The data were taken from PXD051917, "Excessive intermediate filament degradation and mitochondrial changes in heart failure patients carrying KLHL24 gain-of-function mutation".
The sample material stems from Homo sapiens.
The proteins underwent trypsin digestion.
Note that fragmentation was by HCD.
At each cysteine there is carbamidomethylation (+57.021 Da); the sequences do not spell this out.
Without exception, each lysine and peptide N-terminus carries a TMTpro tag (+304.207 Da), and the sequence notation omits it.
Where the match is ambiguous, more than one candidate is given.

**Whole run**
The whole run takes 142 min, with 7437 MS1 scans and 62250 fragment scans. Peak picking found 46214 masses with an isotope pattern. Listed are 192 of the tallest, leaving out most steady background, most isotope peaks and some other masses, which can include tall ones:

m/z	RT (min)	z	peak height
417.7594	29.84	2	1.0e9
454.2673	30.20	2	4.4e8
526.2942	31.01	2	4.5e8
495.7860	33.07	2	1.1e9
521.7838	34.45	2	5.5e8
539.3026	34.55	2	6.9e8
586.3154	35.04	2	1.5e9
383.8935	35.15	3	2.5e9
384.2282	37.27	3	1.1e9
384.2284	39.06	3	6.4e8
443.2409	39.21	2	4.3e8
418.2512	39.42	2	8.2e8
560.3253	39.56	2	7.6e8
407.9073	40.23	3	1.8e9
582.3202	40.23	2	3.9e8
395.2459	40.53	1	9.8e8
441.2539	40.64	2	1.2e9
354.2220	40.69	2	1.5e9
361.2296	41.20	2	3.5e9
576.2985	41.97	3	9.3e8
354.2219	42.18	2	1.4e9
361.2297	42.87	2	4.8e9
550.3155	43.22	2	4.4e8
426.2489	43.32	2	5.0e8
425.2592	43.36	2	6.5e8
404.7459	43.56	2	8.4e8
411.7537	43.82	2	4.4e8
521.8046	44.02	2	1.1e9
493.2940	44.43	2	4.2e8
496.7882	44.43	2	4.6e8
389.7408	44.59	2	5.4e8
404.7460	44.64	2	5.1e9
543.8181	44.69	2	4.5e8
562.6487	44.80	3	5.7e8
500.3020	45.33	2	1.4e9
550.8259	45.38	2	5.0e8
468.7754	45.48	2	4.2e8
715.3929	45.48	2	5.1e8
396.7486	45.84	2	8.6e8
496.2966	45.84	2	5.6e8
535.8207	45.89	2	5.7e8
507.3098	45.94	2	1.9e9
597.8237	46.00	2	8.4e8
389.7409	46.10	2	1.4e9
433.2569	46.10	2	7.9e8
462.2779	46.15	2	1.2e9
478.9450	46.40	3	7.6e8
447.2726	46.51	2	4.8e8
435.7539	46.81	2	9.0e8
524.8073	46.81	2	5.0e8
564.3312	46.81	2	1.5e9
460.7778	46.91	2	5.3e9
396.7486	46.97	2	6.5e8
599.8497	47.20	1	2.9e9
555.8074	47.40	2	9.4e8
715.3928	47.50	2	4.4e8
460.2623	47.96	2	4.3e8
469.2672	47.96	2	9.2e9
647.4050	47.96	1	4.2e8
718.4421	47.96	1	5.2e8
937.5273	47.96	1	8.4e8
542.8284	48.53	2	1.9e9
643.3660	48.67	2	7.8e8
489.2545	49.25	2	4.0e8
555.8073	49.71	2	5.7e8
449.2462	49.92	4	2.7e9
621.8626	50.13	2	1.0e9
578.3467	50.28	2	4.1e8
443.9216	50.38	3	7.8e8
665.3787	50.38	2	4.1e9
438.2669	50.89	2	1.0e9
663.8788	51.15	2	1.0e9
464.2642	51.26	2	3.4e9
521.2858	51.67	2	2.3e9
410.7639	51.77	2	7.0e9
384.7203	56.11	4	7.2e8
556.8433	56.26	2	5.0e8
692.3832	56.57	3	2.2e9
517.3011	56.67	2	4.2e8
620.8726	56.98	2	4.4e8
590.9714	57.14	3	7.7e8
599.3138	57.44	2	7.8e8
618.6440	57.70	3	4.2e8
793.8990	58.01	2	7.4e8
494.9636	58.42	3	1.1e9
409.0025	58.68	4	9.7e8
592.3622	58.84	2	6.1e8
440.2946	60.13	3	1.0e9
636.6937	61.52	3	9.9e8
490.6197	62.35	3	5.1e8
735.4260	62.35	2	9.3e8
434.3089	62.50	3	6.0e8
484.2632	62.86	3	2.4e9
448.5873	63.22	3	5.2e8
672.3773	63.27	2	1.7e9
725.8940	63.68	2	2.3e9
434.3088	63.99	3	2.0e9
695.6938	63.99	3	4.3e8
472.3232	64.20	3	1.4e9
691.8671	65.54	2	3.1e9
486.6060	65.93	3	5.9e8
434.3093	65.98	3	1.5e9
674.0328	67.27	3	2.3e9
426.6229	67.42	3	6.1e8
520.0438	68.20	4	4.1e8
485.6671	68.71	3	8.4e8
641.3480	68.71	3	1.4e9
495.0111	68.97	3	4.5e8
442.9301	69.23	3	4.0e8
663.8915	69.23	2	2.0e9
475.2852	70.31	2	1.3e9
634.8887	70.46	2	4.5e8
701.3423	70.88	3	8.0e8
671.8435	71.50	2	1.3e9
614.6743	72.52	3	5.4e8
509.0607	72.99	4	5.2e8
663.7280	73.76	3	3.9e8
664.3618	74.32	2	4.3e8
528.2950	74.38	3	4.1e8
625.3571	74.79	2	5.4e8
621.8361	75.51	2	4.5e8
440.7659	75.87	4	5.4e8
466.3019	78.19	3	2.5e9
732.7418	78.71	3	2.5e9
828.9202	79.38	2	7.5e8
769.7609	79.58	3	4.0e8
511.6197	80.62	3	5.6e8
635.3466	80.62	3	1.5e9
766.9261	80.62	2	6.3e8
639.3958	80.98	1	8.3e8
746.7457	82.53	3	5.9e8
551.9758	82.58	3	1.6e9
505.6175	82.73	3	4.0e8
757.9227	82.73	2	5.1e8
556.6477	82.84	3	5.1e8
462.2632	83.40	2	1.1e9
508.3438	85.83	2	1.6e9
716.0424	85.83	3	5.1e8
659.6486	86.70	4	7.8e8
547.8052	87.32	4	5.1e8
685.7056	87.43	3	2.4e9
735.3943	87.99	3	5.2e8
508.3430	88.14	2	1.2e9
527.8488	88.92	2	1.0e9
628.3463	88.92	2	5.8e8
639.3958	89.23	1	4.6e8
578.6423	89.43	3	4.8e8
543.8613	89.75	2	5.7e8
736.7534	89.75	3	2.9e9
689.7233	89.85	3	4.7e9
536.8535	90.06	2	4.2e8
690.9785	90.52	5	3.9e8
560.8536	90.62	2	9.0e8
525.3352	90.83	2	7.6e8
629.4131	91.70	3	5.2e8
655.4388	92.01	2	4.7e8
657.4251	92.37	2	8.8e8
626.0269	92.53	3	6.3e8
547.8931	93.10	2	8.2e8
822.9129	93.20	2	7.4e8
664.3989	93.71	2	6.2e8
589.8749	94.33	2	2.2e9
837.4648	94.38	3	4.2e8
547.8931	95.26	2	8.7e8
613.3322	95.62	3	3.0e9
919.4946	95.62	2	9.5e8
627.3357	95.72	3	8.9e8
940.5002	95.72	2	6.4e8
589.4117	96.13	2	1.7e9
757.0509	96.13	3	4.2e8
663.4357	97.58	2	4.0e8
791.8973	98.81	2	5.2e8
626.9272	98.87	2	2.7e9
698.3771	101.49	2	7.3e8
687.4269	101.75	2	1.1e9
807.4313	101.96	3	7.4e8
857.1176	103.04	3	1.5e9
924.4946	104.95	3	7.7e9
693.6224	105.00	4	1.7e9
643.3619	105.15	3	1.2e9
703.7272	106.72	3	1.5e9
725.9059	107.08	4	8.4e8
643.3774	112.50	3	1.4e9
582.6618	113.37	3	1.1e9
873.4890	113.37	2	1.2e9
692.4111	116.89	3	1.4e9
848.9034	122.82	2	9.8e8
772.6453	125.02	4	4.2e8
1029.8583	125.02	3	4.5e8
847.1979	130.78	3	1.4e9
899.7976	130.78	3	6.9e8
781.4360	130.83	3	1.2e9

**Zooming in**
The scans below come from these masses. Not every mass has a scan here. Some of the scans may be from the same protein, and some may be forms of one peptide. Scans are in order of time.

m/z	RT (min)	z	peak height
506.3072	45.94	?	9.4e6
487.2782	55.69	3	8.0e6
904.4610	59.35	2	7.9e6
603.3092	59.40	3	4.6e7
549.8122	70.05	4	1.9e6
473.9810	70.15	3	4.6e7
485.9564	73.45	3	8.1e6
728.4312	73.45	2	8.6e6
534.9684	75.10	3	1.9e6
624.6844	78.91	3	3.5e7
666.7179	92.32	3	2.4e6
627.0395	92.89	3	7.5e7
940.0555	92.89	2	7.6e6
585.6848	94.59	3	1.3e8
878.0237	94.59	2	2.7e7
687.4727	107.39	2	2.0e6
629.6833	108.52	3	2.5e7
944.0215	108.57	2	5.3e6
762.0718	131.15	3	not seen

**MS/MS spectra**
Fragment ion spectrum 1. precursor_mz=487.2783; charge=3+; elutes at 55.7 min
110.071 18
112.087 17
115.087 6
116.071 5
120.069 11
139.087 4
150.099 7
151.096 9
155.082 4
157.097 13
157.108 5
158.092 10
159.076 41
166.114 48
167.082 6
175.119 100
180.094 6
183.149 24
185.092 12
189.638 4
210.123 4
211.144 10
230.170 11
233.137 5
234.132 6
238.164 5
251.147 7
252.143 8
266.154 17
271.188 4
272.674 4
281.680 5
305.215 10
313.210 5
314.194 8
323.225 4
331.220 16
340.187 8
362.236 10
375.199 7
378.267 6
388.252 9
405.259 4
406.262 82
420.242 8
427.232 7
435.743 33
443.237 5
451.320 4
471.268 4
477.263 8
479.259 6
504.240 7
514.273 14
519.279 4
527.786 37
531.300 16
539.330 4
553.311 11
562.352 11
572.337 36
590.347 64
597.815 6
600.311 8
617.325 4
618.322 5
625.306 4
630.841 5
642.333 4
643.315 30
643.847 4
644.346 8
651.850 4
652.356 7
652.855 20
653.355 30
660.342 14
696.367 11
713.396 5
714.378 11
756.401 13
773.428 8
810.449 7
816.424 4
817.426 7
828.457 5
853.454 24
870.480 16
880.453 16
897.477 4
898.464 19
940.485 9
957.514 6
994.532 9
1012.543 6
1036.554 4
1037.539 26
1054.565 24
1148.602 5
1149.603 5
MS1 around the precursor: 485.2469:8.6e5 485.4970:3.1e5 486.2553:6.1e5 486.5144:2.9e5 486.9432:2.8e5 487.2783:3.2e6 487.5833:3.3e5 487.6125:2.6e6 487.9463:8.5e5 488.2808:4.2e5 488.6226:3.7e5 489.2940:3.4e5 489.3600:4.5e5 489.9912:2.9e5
What each peak is: 175.12 (y1); 331.22 (y2); 166.11 (y2²⁺); 531.30 (y4); 266.15 (y4²⁺); 660.34 (y5); 773.43 (y6); 870.48 (y7); 435.74 (y7²⁺); 957.51 (y8); 479.26 (y8²⁺); 1054.57 (y9); 527.79 (y9²⁺); 406.26 (b1); 590.35 (b3); 157.11 (y1-H2O); 158.09 (y1-NH3); 313.21 (y2-H2O); 314.19 (y2-NH3); 443.24 (y3-NH3); 514.27 (y4-NH3); 642.33 (y5-H2O); 643.32 (y5-NH3); 756.40 (y6-NH3); 853.45 (y7-NH3); 427.23 (y7-NH3²⁺); 940.49 (y8-NH3); 1036.55 (y9-H2O); 1037.54 (y9-NH3); 572.34 (b3-H2O); 378.27 (a1); 562.35 (a3); 157.10 (internal-PS-CO); 167.08 (internal-PS-H2O); 183.15 (internal-PI-CO); 185.09 (internal-PS); 211.14 (internal-PI); 340.19 (internal-PIE); 696.37 (internal-PIEAER); 112.09 (Imm-R-NH3); 305.22 (tag ion)
Proposed peptide: TPSPIEAERR - 99%

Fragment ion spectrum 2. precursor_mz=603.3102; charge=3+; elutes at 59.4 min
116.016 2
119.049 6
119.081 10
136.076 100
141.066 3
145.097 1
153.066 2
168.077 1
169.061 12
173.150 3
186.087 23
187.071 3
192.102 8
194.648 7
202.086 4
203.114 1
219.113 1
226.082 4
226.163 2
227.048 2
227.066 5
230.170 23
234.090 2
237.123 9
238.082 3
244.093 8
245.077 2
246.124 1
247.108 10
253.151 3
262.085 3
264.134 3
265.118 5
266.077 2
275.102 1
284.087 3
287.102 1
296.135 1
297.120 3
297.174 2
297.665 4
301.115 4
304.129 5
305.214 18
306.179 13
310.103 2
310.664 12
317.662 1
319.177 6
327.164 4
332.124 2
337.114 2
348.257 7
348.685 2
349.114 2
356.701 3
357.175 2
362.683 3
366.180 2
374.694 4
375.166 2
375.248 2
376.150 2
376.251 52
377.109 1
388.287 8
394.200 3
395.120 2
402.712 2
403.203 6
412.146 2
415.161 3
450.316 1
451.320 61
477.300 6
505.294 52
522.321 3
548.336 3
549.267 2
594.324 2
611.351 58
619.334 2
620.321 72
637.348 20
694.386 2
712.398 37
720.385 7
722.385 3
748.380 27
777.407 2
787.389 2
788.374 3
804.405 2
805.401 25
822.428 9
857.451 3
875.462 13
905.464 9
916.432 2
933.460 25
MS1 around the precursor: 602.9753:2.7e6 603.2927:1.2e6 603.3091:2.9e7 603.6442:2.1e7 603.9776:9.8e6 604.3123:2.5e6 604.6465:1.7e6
What each peak is: 451.32 (y1); 226.16 (y1²⁺); 611.35 (y2); 306.18 (y2²⁺); 712.40 (y3); 356.70 (y3²⁺); 875.46 (y4); 376.25 (b1); 505.29 (b2); 620.32 (b3); 748.38 (b4); 805.40 (b5); 933.46 (b6); 594.32 (y2-NH3); 297.67 (y2-NH3²⁺); 694.39 (y3-H2O); 857.45 (y4-H2O); 787.39 (b5-H2O); 788.37 (b5-NH3); 916.43 (b6-NH3); 348.26 (a1); 477.30 (a2); 720.39 (a4); 777.41 (a5); 905.46 (a6); 186.09 (internal-QG); 227.07 (internal-ED-H2O); 234.09 (internal-TC-CO); 237.12 (internal-YT-CO); 244.09 (internal-DQ); 245.08 (internal-ED); 247.11 (internal-YT-H2O); 262.09 (internal-TC); 265.12 (internal-YT); 301.12 (internal-DQG); 136.08 (Imm-Y); 305.21 (tag ion)
Proposed peptide: AEDQGQYTCK - 99%

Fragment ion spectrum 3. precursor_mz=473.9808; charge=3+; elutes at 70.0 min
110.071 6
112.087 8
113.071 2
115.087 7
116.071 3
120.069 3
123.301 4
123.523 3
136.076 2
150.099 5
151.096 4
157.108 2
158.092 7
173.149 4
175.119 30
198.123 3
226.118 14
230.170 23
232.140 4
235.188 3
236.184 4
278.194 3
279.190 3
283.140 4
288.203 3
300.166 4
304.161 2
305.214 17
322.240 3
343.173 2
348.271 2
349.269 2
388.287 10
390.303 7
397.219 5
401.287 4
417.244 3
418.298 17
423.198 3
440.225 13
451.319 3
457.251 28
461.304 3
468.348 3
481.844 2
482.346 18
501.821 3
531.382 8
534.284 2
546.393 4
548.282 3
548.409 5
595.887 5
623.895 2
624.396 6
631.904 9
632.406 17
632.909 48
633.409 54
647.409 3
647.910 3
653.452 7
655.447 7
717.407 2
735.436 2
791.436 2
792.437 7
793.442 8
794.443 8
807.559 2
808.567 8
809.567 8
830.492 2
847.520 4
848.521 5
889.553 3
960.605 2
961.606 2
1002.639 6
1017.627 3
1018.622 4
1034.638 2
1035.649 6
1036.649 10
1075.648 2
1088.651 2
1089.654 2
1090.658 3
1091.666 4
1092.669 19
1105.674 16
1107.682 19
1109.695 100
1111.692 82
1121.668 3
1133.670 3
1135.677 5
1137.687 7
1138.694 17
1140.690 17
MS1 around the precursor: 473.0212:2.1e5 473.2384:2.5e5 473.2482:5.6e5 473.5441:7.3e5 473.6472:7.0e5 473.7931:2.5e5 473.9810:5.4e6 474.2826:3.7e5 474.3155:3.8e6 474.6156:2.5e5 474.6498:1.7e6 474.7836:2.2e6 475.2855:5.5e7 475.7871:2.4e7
What each peak is: 175.12 (y1); 232.14 (y2); 457.25 (y4); 889.55 (y5); 1002.64 (y6); 501.82 (y6²⁺); 418.30 (b1); 531.38 (b2); 482.35 (b3²⁺); 157.11 (y1-H2O); 158.09 (y1-NH3); 343.17 (y3-NH3); 440.23 (y4-NH3); 390.30 (a1); 112.09 (Imm-R-NH3); 305.21 (tag ion)
Proposed peptide: ILKPQGR - 60%; else LIKPQGR - 35%

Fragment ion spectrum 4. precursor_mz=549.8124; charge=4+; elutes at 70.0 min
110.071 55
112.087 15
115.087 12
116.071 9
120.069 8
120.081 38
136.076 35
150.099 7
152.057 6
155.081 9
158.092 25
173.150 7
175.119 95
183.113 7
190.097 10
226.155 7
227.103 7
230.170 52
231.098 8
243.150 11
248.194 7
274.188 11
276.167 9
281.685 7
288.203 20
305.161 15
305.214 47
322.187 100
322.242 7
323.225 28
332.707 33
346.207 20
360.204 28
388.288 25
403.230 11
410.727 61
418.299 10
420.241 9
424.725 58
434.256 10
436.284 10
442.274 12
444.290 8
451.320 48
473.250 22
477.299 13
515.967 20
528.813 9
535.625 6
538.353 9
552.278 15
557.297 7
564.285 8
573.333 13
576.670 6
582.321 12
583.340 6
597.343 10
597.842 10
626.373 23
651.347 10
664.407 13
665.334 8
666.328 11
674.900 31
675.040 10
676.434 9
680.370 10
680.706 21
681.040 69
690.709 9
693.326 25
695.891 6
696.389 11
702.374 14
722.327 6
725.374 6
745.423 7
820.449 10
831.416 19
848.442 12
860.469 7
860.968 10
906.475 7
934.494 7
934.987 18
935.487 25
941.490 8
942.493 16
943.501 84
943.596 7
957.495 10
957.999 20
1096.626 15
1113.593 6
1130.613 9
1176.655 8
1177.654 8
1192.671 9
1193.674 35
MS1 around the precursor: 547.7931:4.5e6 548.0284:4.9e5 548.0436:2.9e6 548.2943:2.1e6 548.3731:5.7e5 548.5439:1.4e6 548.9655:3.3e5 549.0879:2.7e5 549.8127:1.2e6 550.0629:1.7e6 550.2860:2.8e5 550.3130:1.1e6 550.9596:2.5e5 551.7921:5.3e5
What each peak is: 175.12 (y1); 322.19 (y2); 552.28 (y4); 651.35 (y5); 626.37 (y8²⁺); 674.90 (y9²⁺); 360.20 (b3²⁺); 848.44 (b4); 424.73 (b4²⁺); 473.25 (b5²⁺); 1113.59 (b7); 557.30 (b7²⁺); 515.97 (b8³⁺); 158.09 (y1-NH3); 305.16 (y2-NH3); 573.33 (b2-NH3); 702.37 (b3-NH3); 831.42 (b4-NH3); 820.45 (a4); 112.09 (Imm-R-NH3); 120.08 (Imm-F); 305.21 (tag ion)
Proposed peptide: REEEPPAKVTEFR - 99%

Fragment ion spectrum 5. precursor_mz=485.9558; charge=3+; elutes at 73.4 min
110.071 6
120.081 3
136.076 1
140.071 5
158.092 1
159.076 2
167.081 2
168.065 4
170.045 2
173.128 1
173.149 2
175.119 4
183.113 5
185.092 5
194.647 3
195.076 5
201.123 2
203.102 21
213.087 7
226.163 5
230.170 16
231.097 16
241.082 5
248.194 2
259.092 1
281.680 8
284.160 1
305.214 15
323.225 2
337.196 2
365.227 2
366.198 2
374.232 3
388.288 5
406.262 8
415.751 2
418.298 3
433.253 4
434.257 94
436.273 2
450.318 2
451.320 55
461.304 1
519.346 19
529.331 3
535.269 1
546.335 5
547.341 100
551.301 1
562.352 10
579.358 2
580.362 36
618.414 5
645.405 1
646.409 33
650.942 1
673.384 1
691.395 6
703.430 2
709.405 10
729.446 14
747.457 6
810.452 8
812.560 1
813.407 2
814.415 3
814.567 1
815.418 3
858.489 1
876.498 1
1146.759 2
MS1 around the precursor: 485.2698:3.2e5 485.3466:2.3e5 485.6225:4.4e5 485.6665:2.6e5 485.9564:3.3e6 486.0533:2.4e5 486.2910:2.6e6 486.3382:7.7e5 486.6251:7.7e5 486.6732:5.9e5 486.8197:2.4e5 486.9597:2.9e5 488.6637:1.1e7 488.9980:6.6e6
What each peak is: 451.32 (y1); 226.16 (y1²⁺); 580.36 (y2); 709.41 (y3); 810.45 (y4); 434.26 (b1); 547.34 (b2); 646.41 (b3); 747.46 (b4); 876.50 (b5); 562.35 (y2-H2O); 281.68 (y2-H2O²⁺); 691.40 (y3-H2O); 529.33 (b2-H2O); 729.45 (b4-H2O); 858.49 (b5-H2O); 406.26 (a1); 519.35 (a2); 618.41 (a3); 173.13 (internal-VT-CO); 183.11 (internal-VT-H2O); 201.12 (internal-VT); 203.10 (internal-TE-CO); 213.09 (internal-TE-H2O); 231.10 (internal-TE); 241.08 (internal-EE-H2O); 259.09 (internal-EE); 305.21 (tag ion)
Proposed peptide: EIVTEEK - 99%

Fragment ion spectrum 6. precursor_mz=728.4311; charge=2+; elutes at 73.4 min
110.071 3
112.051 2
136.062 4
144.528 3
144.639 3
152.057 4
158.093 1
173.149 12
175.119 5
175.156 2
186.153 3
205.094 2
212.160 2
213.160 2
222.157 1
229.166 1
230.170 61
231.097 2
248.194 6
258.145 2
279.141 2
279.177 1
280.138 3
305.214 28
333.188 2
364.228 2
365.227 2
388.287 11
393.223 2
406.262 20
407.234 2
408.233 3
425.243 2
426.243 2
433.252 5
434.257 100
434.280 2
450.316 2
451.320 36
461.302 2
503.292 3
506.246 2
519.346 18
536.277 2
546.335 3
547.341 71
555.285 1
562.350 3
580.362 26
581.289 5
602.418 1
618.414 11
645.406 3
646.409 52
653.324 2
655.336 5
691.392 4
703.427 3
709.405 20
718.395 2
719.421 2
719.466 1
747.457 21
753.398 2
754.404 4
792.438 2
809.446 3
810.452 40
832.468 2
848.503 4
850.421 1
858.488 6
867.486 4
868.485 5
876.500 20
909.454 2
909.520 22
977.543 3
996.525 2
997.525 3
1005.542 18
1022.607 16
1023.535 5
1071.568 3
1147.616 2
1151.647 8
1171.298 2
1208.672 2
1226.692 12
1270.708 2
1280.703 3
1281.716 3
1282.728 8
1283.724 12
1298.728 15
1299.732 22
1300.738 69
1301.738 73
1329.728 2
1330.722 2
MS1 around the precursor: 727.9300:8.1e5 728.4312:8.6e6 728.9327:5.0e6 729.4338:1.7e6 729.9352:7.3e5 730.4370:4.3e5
The same neutral mass as scan 5, in a different charge state and at about the same time. Shared peaks include scan 5's b2, b3, b4, b5, y1, y2, y3 and y4.
What each peak is: 451.32 (y1); 580.36 (y2); 709.41 (y3); 810.45 (y4); 909.52 (y5); 1022.61 (y6); 434.26 (b1); 547.34 (b2); 646.41 (b3); 747.46 (b4); 876.50 (b5); 1005.54 (b6); 562.35 (y2-H2O); 691.39 (y3-H2O); 792.44 (y4-H2O); 503.29 (y6-NH3²⁺); 858.49 (b5-H2O); 406.26 (a1); 519.35 (a2); 618.41 (a3); 719.47 (a4); 848.50 (a5); 977.54 (a6); 719.42 (p-H2O²⁺); 213.16 (internal-IV); 231.10 (internal-TE); 305.21 (tag ion)
Proposed peptide: EIVTEEK - 99%

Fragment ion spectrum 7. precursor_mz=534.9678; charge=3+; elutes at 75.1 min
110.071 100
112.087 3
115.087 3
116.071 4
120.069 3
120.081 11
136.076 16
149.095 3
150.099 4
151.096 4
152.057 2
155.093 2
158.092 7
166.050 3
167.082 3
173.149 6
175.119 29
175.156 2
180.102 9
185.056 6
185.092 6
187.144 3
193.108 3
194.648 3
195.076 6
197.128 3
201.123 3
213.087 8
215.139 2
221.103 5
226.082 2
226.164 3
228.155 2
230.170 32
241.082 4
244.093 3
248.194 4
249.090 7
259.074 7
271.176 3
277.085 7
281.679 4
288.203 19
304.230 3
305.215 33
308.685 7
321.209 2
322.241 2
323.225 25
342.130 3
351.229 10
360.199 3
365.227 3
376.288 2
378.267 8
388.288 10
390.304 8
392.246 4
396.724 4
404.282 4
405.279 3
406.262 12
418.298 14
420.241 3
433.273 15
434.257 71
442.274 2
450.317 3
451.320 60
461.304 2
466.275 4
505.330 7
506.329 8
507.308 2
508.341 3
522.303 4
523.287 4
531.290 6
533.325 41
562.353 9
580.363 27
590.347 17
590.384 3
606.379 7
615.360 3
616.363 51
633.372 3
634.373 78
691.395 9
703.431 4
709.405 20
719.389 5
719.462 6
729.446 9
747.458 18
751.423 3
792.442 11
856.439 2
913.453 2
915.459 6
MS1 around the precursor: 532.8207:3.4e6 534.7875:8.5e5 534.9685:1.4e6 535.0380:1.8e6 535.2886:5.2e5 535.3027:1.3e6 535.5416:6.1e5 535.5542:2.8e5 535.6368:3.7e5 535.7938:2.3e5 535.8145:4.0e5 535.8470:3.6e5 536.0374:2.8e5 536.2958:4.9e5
What each peak is: 451.32 (y1); 226.16 (y1²⁺); 580.36 (y2); 709.41 (y3); 856.44 (y4); 434.26 (b1); 533.33 (b2); 634.37 (b3); 747.46 (b4); 562.35 (y2-H2O); 281.68 (y2-H2O²⁺); 691.40 (y3-H2O); 792.44 (y4-CH4SO); 616.36 (b3-H2O); 729.45 (b4-H2O); 406.26 (a1); 505.33 (a2); 606.38 (a3); 719.46 (a4); 187.14 (internal-TI-CO); 197.13 (internal-TI-H2O); 201.12 (internal-VT); 215.14 (internal-TI); 249.09 (internal-M(ox)E-CO); 259.07 (internal-M(ox)E-H2O); 277.09 (internal-M(ox)E); 305.22 (tag ion)
Proposed peptide: EVTIM(ox)EEK - 99%

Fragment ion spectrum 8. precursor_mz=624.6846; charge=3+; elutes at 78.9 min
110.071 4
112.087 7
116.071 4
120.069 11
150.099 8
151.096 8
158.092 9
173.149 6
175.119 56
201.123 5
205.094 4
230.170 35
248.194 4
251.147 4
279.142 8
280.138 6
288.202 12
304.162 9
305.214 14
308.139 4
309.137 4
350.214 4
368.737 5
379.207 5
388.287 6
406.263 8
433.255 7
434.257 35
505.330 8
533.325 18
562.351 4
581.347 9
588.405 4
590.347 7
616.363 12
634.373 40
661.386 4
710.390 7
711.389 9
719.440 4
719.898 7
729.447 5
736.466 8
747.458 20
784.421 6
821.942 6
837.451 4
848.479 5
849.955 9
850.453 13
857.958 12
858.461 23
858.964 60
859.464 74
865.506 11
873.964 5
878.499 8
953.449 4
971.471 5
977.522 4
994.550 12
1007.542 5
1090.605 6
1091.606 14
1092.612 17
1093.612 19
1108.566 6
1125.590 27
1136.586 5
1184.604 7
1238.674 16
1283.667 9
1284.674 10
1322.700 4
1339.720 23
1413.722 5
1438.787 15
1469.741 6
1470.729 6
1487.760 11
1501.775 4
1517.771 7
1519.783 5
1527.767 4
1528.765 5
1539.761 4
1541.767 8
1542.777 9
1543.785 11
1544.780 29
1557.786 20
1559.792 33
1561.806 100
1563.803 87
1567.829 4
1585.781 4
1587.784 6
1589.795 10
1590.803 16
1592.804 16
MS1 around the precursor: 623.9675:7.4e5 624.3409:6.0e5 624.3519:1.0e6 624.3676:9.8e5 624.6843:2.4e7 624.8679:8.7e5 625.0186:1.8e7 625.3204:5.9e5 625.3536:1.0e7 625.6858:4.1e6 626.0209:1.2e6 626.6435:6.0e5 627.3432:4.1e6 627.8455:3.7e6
Relative to scan 7, the neutral mass is about 269.15 Da heavier. Recurring here: that scan's b1, b2, b3 and b4. Shifted by that mass: that scan's y4 to 1125.59 (y6 here).
What each peak is: 175.12 (y1); 304.16 (y2); 736.47 (y3); 368.74 (y3²⁺); 865.51 (y4); 433.26 (y4²⁺); 994.55 (y5); 1125.59 (y6); 1238.67 (y7); 1339.72 (y8); 1438.79 (y9); 719.90 (y9²⁺); 434.26 (b1); 533.33 (b2); 634.37 (b3); 747.46 (b4); 878.50 (b5); 1007.54 (b6); 1136.59 (b7); 158.09 (y1-NH3); 719.44 (y3-NH3); 848.48 (y4-NH3); 977.52 (y5-NH3); 1108.57 (y6-NH3); 1322.70 (y8-NH3); 711.39 (y9-NH3²⁺); 616.36 (b3-H2O); 729.45 (b4-H2O); 406.26 (a1); 505.33 (a2); 112.09 (Imm-R-NH3); 305.21 (tag ion)
Proposed peptide: EVTIMEEKER - 99%

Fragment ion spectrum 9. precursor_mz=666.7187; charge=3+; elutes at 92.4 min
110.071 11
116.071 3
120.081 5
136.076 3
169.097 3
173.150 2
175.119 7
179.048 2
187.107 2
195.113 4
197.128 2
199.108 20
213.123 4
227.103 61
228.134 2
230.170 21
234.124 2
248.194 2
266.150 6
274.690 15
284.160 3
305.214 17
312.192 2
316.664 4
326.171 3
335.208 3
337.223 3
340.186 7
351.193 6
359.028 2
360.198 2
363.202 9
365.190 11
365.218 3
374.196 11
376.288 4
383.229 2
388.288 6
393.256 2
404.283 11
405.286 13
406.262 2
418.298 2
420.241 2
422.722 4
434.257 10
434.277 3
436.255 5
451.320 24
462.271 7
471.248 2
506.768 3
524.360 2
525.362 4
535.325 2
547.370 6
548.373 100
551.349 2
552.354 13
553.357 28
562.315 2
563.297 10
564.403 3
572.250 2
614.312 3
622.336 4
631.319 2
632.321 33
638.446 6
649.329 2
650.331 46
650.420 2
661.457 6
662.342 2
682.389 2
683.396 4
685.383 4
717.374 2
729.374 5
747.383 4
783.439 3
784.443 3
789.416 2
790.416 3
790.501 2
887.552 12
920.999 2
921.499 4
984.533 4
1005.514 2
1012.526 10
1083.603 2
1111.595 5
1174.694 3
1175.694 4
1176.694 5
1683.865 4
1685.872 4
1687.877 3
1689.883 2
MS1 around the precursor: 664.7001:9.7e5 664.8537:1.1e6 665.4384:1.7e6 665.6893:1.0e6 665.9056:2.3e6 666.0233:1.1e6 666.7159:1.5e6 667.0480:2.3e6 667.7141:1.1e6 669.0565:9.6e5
What each peak is: 451.32 (y1); 548.37 (y2); 274.69 (y2²⁺); 661.46 (y3); 790.50 (y4); 887.55 (y5); 434.26 (b1); 563.30 (b2); 650.33 (b3); 747.38 (b4); 1012.53 (b7); 1111.60 (b8); 632.32 (b3-H2O); 729.37 (b4-H2O); 406.26 (a1); 622.34 (a3); 984.53 (a7); 1083.60 (a8); 266.15 (internal-PPA); 326.17 (internal-VPE); 340.19 (internal-PEI); 363.20 (internal-PPPA); 365.22 (internal-PPAV); 462.27 (internal-PPPAV); 305.21 (tag ion)
Proposed peptide: EESPPPAVPEIPK - 99%

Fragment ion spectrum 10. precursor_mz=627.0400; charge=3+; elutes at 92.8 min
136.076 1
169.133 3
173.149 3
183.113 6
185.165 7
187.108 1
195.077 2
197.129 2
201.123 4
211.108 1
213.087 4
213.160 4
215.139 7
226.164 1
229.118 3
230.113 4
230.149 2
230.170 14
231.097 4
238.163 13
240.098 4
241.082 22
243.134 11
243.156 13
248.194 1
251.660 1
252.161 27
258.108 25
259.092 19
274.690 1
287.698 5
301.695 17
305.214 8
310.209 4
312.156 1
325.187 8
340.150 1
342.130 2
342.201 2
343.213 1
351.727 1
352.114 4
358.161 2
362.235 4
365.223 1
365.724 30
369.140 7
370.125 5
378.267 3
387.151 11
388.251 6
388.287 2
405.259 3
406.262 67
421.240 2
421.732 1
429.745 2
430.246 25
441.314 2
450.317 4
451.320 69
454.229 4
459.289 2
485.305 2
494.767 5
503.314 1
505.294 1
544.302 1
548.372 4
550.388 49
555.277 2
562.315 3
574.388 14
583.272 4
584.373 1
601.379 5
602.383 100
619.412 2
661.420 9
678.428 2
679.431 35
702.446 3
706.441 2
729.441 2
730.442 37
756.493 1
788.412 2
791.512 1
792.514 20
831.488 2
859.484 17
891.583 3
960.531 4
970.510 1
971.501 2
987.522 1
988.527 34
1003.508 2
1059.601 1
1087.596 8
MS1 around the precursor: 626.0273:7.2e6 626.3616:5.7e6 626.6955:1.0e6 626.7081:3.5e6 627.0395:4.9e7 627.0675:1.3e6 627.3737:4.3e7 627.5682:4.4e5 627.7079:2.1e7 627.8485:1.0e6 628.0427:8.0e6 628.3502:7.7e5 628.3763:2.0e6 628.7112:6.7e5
What each peak is: 451.32 (y1); 226.16 (y1²⁺); 550.39 (y2); 679.43 (y3); 792.51 (y4); 891.58 (y5); 406.26 (b1); 503.31 (b2); 602.38 (b3); 730.44 (b4); 859.48 (b5); 988.53 (b6); 1087.60 (b7); 661.42 (y3-H2O); 388.25 (y4-NH3²⁺); 485.31 (b2-H2O); 584.37 (b3-H2O); 970.51 (b6-H2O); 971.50 (b6-NH3); 378.27 (a1); 574.39 (a3); 702.45 (a4); 831.49 (a5); 960.53 (a6); 1059.60 (a7); 169.13 (internal-PV-CO); 185.17 (internal-VI-CO); 197.13 (internal-PV); 201.12 (internal-EV-CO); 211.11 (internal-EV-H2O); 213.16 (internal-VI); 215.14 (internal-IE-CO); 229.12 (internal-EV); 230.11 (internal-QE-CO); 231.10 (internal-EE-CO); 240.10 (internal-QE-H2O); 241.08 (internal-EE-H2O); 243.13 (internal-IE); 258.11 (internal-QE); 259.09 (internal-EE); 325.19 (internal-PVQ); 340.15 (internal-EEV-H2O); 342.20 (internal-EVI); 358.16 (internal-EEV); 369.14 (internal-QEE-H2O); 387.15 (internal-QEE); 454.23 (internal-PVQE); 583.27 (internal-PVQEE); 305.21 (tag ion)
Proposed peptide: TPVQEEVIEVK - 99%

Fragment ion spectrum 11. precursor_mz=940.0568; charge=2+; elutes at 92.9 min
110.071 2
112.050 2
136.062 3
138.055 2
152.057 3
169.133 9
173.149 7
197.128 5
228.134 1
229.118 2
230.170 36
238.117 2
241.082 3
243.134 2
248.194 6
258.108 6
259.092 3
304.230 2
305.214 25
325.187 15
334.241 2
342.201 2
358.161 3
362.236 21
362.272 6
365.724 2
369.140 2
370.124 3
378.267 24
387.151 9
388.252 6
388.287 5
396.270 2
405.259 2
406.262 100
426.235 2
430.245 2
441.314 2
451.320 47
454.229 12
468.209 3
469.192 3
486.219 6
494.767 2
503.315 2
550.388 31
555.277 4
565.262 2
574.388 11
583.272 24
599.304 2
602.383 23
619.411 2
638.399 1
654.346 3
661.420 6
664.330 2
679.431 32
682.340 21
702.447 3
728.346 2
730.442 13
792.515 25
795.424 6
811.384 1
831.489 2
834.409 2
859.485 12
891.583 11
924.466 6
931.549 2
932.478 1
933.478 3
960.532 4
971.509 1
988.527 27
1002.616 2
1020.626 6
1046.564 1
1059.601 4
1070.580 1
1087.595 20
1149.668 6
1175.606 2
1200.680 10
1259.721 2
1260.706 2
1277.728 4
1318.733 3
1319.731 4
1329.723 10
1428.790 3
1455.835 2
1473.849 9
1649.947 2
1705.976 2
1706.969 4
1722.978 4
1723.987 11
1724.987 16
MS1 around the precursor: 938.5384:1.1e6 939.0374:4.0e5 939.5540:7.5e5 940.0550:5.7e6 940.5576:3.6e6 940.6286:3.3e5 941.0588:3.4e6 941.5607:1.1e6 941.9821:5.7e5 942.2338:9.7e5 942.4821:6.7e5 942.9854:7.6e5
Same neutral mass as scan 10, in a different charge state and at about the same time. Shared peaks include scan 10's b5, b6, b7, y1, y2, y3, y4 and y5.
What each peak is: 451.32 (y1); 550.39 (y2); 679.43 (y3); 792.52 (y4); 891.58 (y5); 1020.63 (y6); 1149.67 (y7); 1277.73 (y8); 1473.85 (y10); 406.26 (b1); 503.32 (b2); 602.38 (b3); 730.44 (b4); 859.49 (b5); 988.53 (b6); 1087.60 (b7); 1200.68 (b8); 1329.72 (b9); 1428.79 (b10); 661.42 (y3-H2O); 1002.62 (y6-H2O); 1259.72 (y8-H2O); 1260.71 (y8-NH3); 1455.84 (y10-H2O); 971.51 (b6-NH3); 378.27 (a1); 574.39 (a3); 702.45 (a4); 831.49 (a5); 960.53 (a6); 1059.60 (a7); 931.55 (p-NH3²⁺); 169.13 (internal-PV-CO); 197.13 (internal-PV); 228.13 (internal-VQ); 229.12 (internal-EV); 241.08 (internal-EE-H2O); 243.13 (internal-IE); 258.11 (internal-QE); 259.09 (internal-EE); 325.19 (internal-PVQ); 342.20 (internal-EVI); 358.16 (internal-EEV); 369.14 (internal-QEE-H2O); 387.15 (internal-QEE); 454.23 (internal-PVQE); 486.22 (internal-VQEE); 583.27 (internal-PVQEE); 682.34 (internal-PVQEEV); 305.21 (tag ion)
Proposed peptide: TPVQEEVIEVK - 99%

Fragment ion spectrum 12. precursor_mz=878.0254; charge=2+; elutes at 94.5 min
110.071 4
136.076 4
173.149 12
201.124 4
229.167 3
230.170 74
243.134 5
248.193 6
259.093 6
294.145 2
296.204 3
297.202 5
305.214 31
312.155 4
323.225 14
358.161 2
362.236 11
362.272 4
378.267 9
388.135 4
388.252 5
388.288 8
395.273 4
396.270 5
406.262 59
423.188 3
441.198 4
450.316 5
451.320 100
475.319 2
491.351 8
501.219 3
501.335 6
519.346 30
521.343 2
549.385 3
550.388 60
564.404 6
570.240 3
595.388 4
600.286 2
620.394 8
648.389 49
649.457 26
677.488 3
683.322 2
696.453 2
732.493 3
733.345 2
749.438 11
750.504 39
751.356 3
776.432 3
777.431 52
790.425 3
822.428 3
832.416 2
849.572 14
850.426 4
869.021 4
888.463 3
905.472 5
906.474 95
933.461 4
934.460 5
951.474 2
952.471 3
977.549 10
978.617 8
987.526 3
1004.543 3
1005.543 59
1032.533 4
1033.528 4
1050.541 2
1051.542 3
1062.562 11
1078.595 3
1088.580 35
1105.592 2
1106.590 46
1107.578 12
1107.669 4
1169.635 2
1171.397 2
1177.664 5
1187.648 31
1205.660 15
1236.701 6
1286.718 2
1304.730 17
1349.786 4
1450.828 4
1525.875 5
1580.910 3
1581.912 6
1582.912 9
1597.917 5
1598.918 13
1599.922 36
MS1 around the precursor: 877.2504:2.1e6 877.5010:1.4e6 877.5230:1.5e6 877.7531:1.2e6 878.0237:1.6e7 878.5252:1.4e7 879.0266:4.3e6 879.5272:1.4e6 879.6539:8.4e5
What each peak is: 451.32 (y1); 550.39 (y2); 649.46 (y3); 750.50 (y4); 849.57 (y5); 978.62 (y6); 1236.70 (y8); 1349.79 (y9); 406.26 (b1); 519.35 (b2); 648.39 (b3); 777.43 (b4); 906.47 (b5); 1005.54 (b6); 1106.59 (b7); 1205.66 (b8); 1304.73 (b9); 732.49 (y4-H2O); 501.34 (b2-H2O); 888.46 (b5-H2O); 987.53 (b6-H2O); 1088.58 (b7-H2O); 1187.65 (b8-H2O); 1286.72 (b9-H2O); 378.27 (a1); 491.35 (a2); 620.39 (a3); 749.44 (a4); 977.55 (a6); 1078.60 (a7); 1177.66 (a8); 869.02 (p-H2O²⁺); 201.12 (internal-VT); 243.13 (internal-LE); 259.09 (internal-EE); 358.16 (internal-EEV); 388.14 (internal-EEE); 501.22 (internal-LEEE); 305.21 (tag ion)
Proposed peptide: TLEEEVTVVK - 99%

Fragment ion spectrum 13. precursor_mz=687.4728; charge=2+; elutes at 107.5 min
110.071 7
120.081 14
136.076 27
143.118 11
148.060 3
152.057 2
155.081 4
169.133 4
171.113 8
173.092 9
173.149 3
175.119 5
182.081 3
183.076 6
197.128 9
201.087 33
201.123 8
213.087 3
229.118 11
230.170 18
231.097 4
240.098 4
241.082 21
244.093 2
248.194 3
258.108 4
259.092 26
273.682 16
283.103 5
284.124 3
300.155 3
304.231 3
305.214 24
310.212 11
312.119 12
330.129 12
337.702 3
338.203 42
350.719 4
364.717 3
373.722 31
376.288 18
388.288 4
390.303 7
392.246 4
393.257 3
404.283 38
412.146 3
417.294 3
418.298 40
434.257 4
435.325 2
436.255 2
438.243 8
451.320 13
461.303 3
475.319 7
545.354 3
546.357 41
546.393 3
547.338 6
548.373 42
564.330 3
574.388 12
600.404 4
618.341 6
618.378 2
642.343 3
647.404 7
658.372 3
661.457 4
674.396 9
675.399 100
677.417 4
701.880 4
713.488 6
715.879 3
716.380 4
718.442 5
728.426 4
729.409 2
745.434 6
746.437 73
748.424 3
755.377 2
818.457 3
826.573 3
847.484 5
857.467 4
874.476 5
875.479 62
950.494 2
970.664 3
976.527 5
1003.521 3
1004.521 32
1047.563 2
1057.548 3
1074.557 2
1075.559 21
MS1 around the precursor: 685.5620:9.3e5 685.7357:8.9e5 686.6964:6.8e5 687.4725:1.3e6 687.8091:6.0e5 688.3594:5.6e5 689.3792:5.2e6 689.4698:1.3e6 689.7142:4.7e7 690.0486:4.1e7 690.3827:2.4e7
What each peak is: 451.32 (y1); 548.37 (y2); 661.46 (y3); 970.66 (y6); 404.28 (b1); 600.40 (b3); 713.49 (b4); 826.57 (b5); 376.29 (a1); 305.21 (tag ion)
Proposed peptide: VPVLIPK - 90%

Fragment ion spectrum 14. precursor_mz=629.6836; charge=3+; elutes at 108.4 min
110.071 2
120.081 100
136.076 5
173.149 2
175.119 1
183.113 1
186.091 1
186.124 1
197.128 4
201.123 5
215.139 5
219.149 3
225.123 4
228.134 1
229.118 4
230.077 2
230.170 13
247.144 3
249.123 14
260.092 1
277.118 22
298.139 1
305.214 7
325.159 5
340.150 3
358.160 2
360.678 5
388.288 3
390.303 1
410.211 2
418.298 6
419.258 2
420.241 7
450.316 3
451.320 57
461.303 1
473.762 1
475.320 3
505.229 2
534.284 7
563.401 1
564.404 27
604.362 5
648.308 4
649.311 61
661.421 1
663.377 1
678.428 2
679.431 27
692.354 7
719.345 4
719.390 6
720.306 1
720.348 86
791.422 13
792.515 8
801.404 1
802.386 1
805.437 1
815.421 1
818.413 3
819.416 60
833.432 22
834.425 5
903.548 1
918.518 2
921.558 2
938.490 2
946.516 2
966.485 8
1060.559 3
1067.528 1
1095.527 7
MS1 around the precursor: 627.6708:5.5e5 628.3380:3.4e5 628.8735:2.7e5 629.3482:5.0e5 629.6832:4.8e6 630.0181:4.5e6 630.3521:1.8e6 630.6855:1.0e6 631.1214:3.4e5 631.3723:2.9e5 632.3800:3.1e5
What each peak is: 451.32 (y1); 564.40 (y2); 679.43 (y3); 792.52 (y4); 921.56 (y5); 420.24 (b1); 534.28 (b2); 649.31 (b3); 720.35 (b4); 819.42 (b5); 966.49 (b6); 1095.53 (b7); 661.42 (y3-H2O); 903.55 (y5-H2O); 801.40 (b5-H2O); 802.39 (b5-NH3); 692.35 (a4); 791.42 (a5); 938.49 (a6); 1067.53 (a7); 201.12 (internal-ID-CO); 219.15 (internal-VF-CO); 229.12 (internal-ID); 230.08 (internal-ND); 247.14 (internal-VF); 249.12 (internal-FE-CO); 277.12 (internal-FE); 340.15 (internal-EID-H2O); 358.16 (internal-EID); 505.23 (internal-FEID); 120.08 (Imm-F); 305.21 (tag ion)
Proposed peptide: DNDAVFEIDIK - 99%

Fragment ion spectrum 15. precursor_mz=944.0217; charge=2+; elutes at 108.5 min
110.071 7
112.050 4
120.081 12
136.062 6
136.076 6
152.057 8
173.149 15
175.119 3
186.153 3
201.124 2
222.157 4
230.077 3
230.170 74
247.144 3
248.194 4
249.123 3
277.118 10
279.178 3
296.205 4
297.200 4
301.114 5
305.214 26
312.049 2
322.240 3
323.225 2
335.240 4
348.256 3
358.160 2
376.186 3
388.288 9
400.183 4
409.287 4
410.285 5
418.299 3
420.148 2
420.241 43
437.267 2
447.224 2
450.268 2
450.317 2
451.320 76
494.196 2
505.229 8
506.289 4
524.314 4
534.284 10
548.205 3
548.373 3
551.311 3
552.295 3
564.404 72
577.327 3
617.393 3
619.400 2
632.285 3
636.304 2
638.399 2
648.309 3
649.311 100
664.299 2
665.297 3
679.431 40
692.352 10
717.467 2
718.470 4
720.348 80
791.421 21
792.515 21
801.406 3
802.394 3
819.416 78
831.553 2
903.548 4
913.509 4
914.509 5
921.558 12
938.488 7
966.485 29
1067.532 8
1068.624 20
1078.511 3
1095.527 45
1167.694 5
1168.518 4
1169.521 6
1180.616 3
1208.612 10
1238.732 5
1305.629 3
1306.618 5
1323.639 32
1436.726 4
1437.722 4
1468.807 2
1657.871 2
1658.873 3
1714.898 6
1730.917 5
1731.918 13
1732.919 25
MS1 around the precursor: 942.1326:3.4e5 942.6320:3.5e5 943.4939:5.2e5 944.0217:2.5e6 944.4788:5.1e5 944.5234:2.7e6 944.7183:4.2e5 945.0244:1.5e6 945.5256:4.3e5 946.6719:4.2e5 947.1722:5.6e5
Same neutral mass as scan 14, at another charge and at about the same time. Recurring here: that scan's b5, b6, b7, y1, y2, y3, y4 and y5.
What each peak is: 451.32 (y1); 564.40 (y2); 679.43 (y3); 792.52 (y4); 921.56 (y5); 1068.62 (y6); 1167.69 (y7); 1238.73 (y8); 420.24 (b1); 534.28 (b2); 649.31 (b3); 720.35 (b4); 819.42 (b5); 966.49 (b6); 1095.53 (b7); 1208.61 (b8); 1323.64 (b9); 1436.73 (b10); 903.55 (y5-H2O); 632.29 (b3-NH3); 801.41 (b5-H2O); 802.39 (b5-NH3); 1305.63 (b9-H2O); 1306.62 (b9-NH3); 506.29 (a2); 692.35 (a4); 791.42 (a5); 938.49 (a6); 1067.53 (a7); 1180.62 (a8); 230.08 (internal-ND); 247.14 (internal-VF); 249.12 (internal-FE-CO); 277.12 (internal-FE); 301.11 (internal-NDA); 358.16 (internal-EID); 376.19 (internal-VFE); 400.18 (internal-NDAV); 447.22 (internal-AVFE); 505.23 (internal-FEID); 120.08 (Imm-F); 305.21 (tag ion); 1437.72 (b10+i)
Proposed peptide: DNDAVFEIDIK - 99%

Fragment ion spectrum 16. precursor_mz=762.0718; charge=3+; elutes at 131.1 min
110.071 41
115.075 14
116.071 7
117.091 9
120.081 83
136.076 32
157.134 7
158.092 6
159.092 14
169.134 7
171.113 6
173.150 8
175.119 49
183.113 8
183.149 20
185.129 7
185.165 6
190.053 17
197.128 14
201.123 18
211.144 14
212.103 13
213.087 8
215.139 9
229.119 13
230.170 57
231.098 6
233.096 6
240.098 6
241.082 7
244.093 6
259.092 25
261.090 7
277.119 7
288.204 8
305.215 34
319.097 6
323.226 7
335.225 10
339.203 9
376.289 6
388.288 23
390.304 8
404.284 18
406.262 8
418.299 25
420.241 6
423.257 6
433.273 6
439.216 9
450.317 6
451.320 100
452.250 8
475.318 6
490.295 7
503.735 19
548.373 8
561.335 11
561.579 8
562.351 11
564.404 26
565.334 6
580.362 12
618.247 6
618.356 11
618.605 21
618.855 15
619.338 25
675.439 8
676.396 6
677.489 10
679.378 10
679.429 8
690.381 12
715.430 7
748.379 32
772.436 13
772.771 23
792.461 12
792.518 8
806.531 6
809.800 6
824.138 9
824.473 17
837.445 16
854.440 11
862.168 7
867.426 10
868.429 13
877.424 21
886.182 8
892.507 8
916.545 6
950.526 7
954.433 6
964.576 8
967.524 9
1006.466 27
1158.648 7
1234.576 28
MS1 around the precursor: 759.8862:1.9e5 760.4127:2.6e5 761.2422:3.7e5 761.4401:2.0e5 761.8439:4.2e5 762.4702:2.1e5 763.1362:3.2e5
What each peak is: 451.32 (y1); 564.40 (y2); 677.49 (y3); 806.53 (y4); 433.27 (b2); 490.30 (b3); 619.34 (b4); 748.38 (b5); 877.42 (b6); 1006.47 (b7); 1234.58 (b9); 305.22 (tag ion)
Proposed peptide: GAGEEEEIDIMELLK - 90%

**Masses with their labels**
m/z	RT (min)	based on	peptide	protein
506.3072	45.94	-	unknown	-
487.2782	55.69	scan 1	TPSPIEAERR	TTN
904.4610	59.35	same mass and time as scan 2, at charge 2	AEDQGQYTCK	TTN
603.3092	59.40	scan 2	AEDQGQYTCK	TTN
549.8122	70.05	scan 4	REEEPPAKVTEFR	TTN
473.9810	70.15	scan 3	ILKPQGR (I or L uncertain)	TTN (or a close relative)
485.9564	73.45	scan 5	EIVTEEK	TTN
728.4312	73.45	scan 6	EIVTEEK	TTN
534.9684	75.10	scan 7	EVTIM(ox)EEK	TTN
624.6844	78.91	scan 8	EVTIMEEKER	TTN
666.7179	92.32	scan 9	EESPPPAVPEIPK	TTN
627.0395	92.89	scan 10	TPVQEEVIEVK	TTN
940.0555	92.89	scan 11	TPVQEEVIEVK	TTN
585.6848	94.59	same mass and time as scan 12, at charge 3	TLEEEVTVVK	TTN
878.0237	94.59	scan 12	TLEEEVTVVK	TTN
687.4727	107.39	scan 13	VPVLIPK	TTN
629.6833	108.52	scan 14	DNDAVFEIDIK	TTN
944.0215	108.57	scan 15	DNDAVFEIDIK	TTN
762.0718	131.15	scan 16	GAGEEEEIDIMELLK	TTN

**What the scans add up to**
- Scans 1, 2, 3, 4, 5, 6, 7, 8, 9, 10, 11, 12, 13, 14, 15 and 16: 13 peptides of Titin (TTN, Q8WZ42). These scans cover residues 9497-9511, 9597-9607, 9710-9716, 9735-9744, 10148-10158, 10194-10200, 10319-10331, 10611-10623, 10646-10655, 10916-10922, 12007-12016 and 12144-12153 of its 34350 residues. 1 of the peptides could also come from a close relative.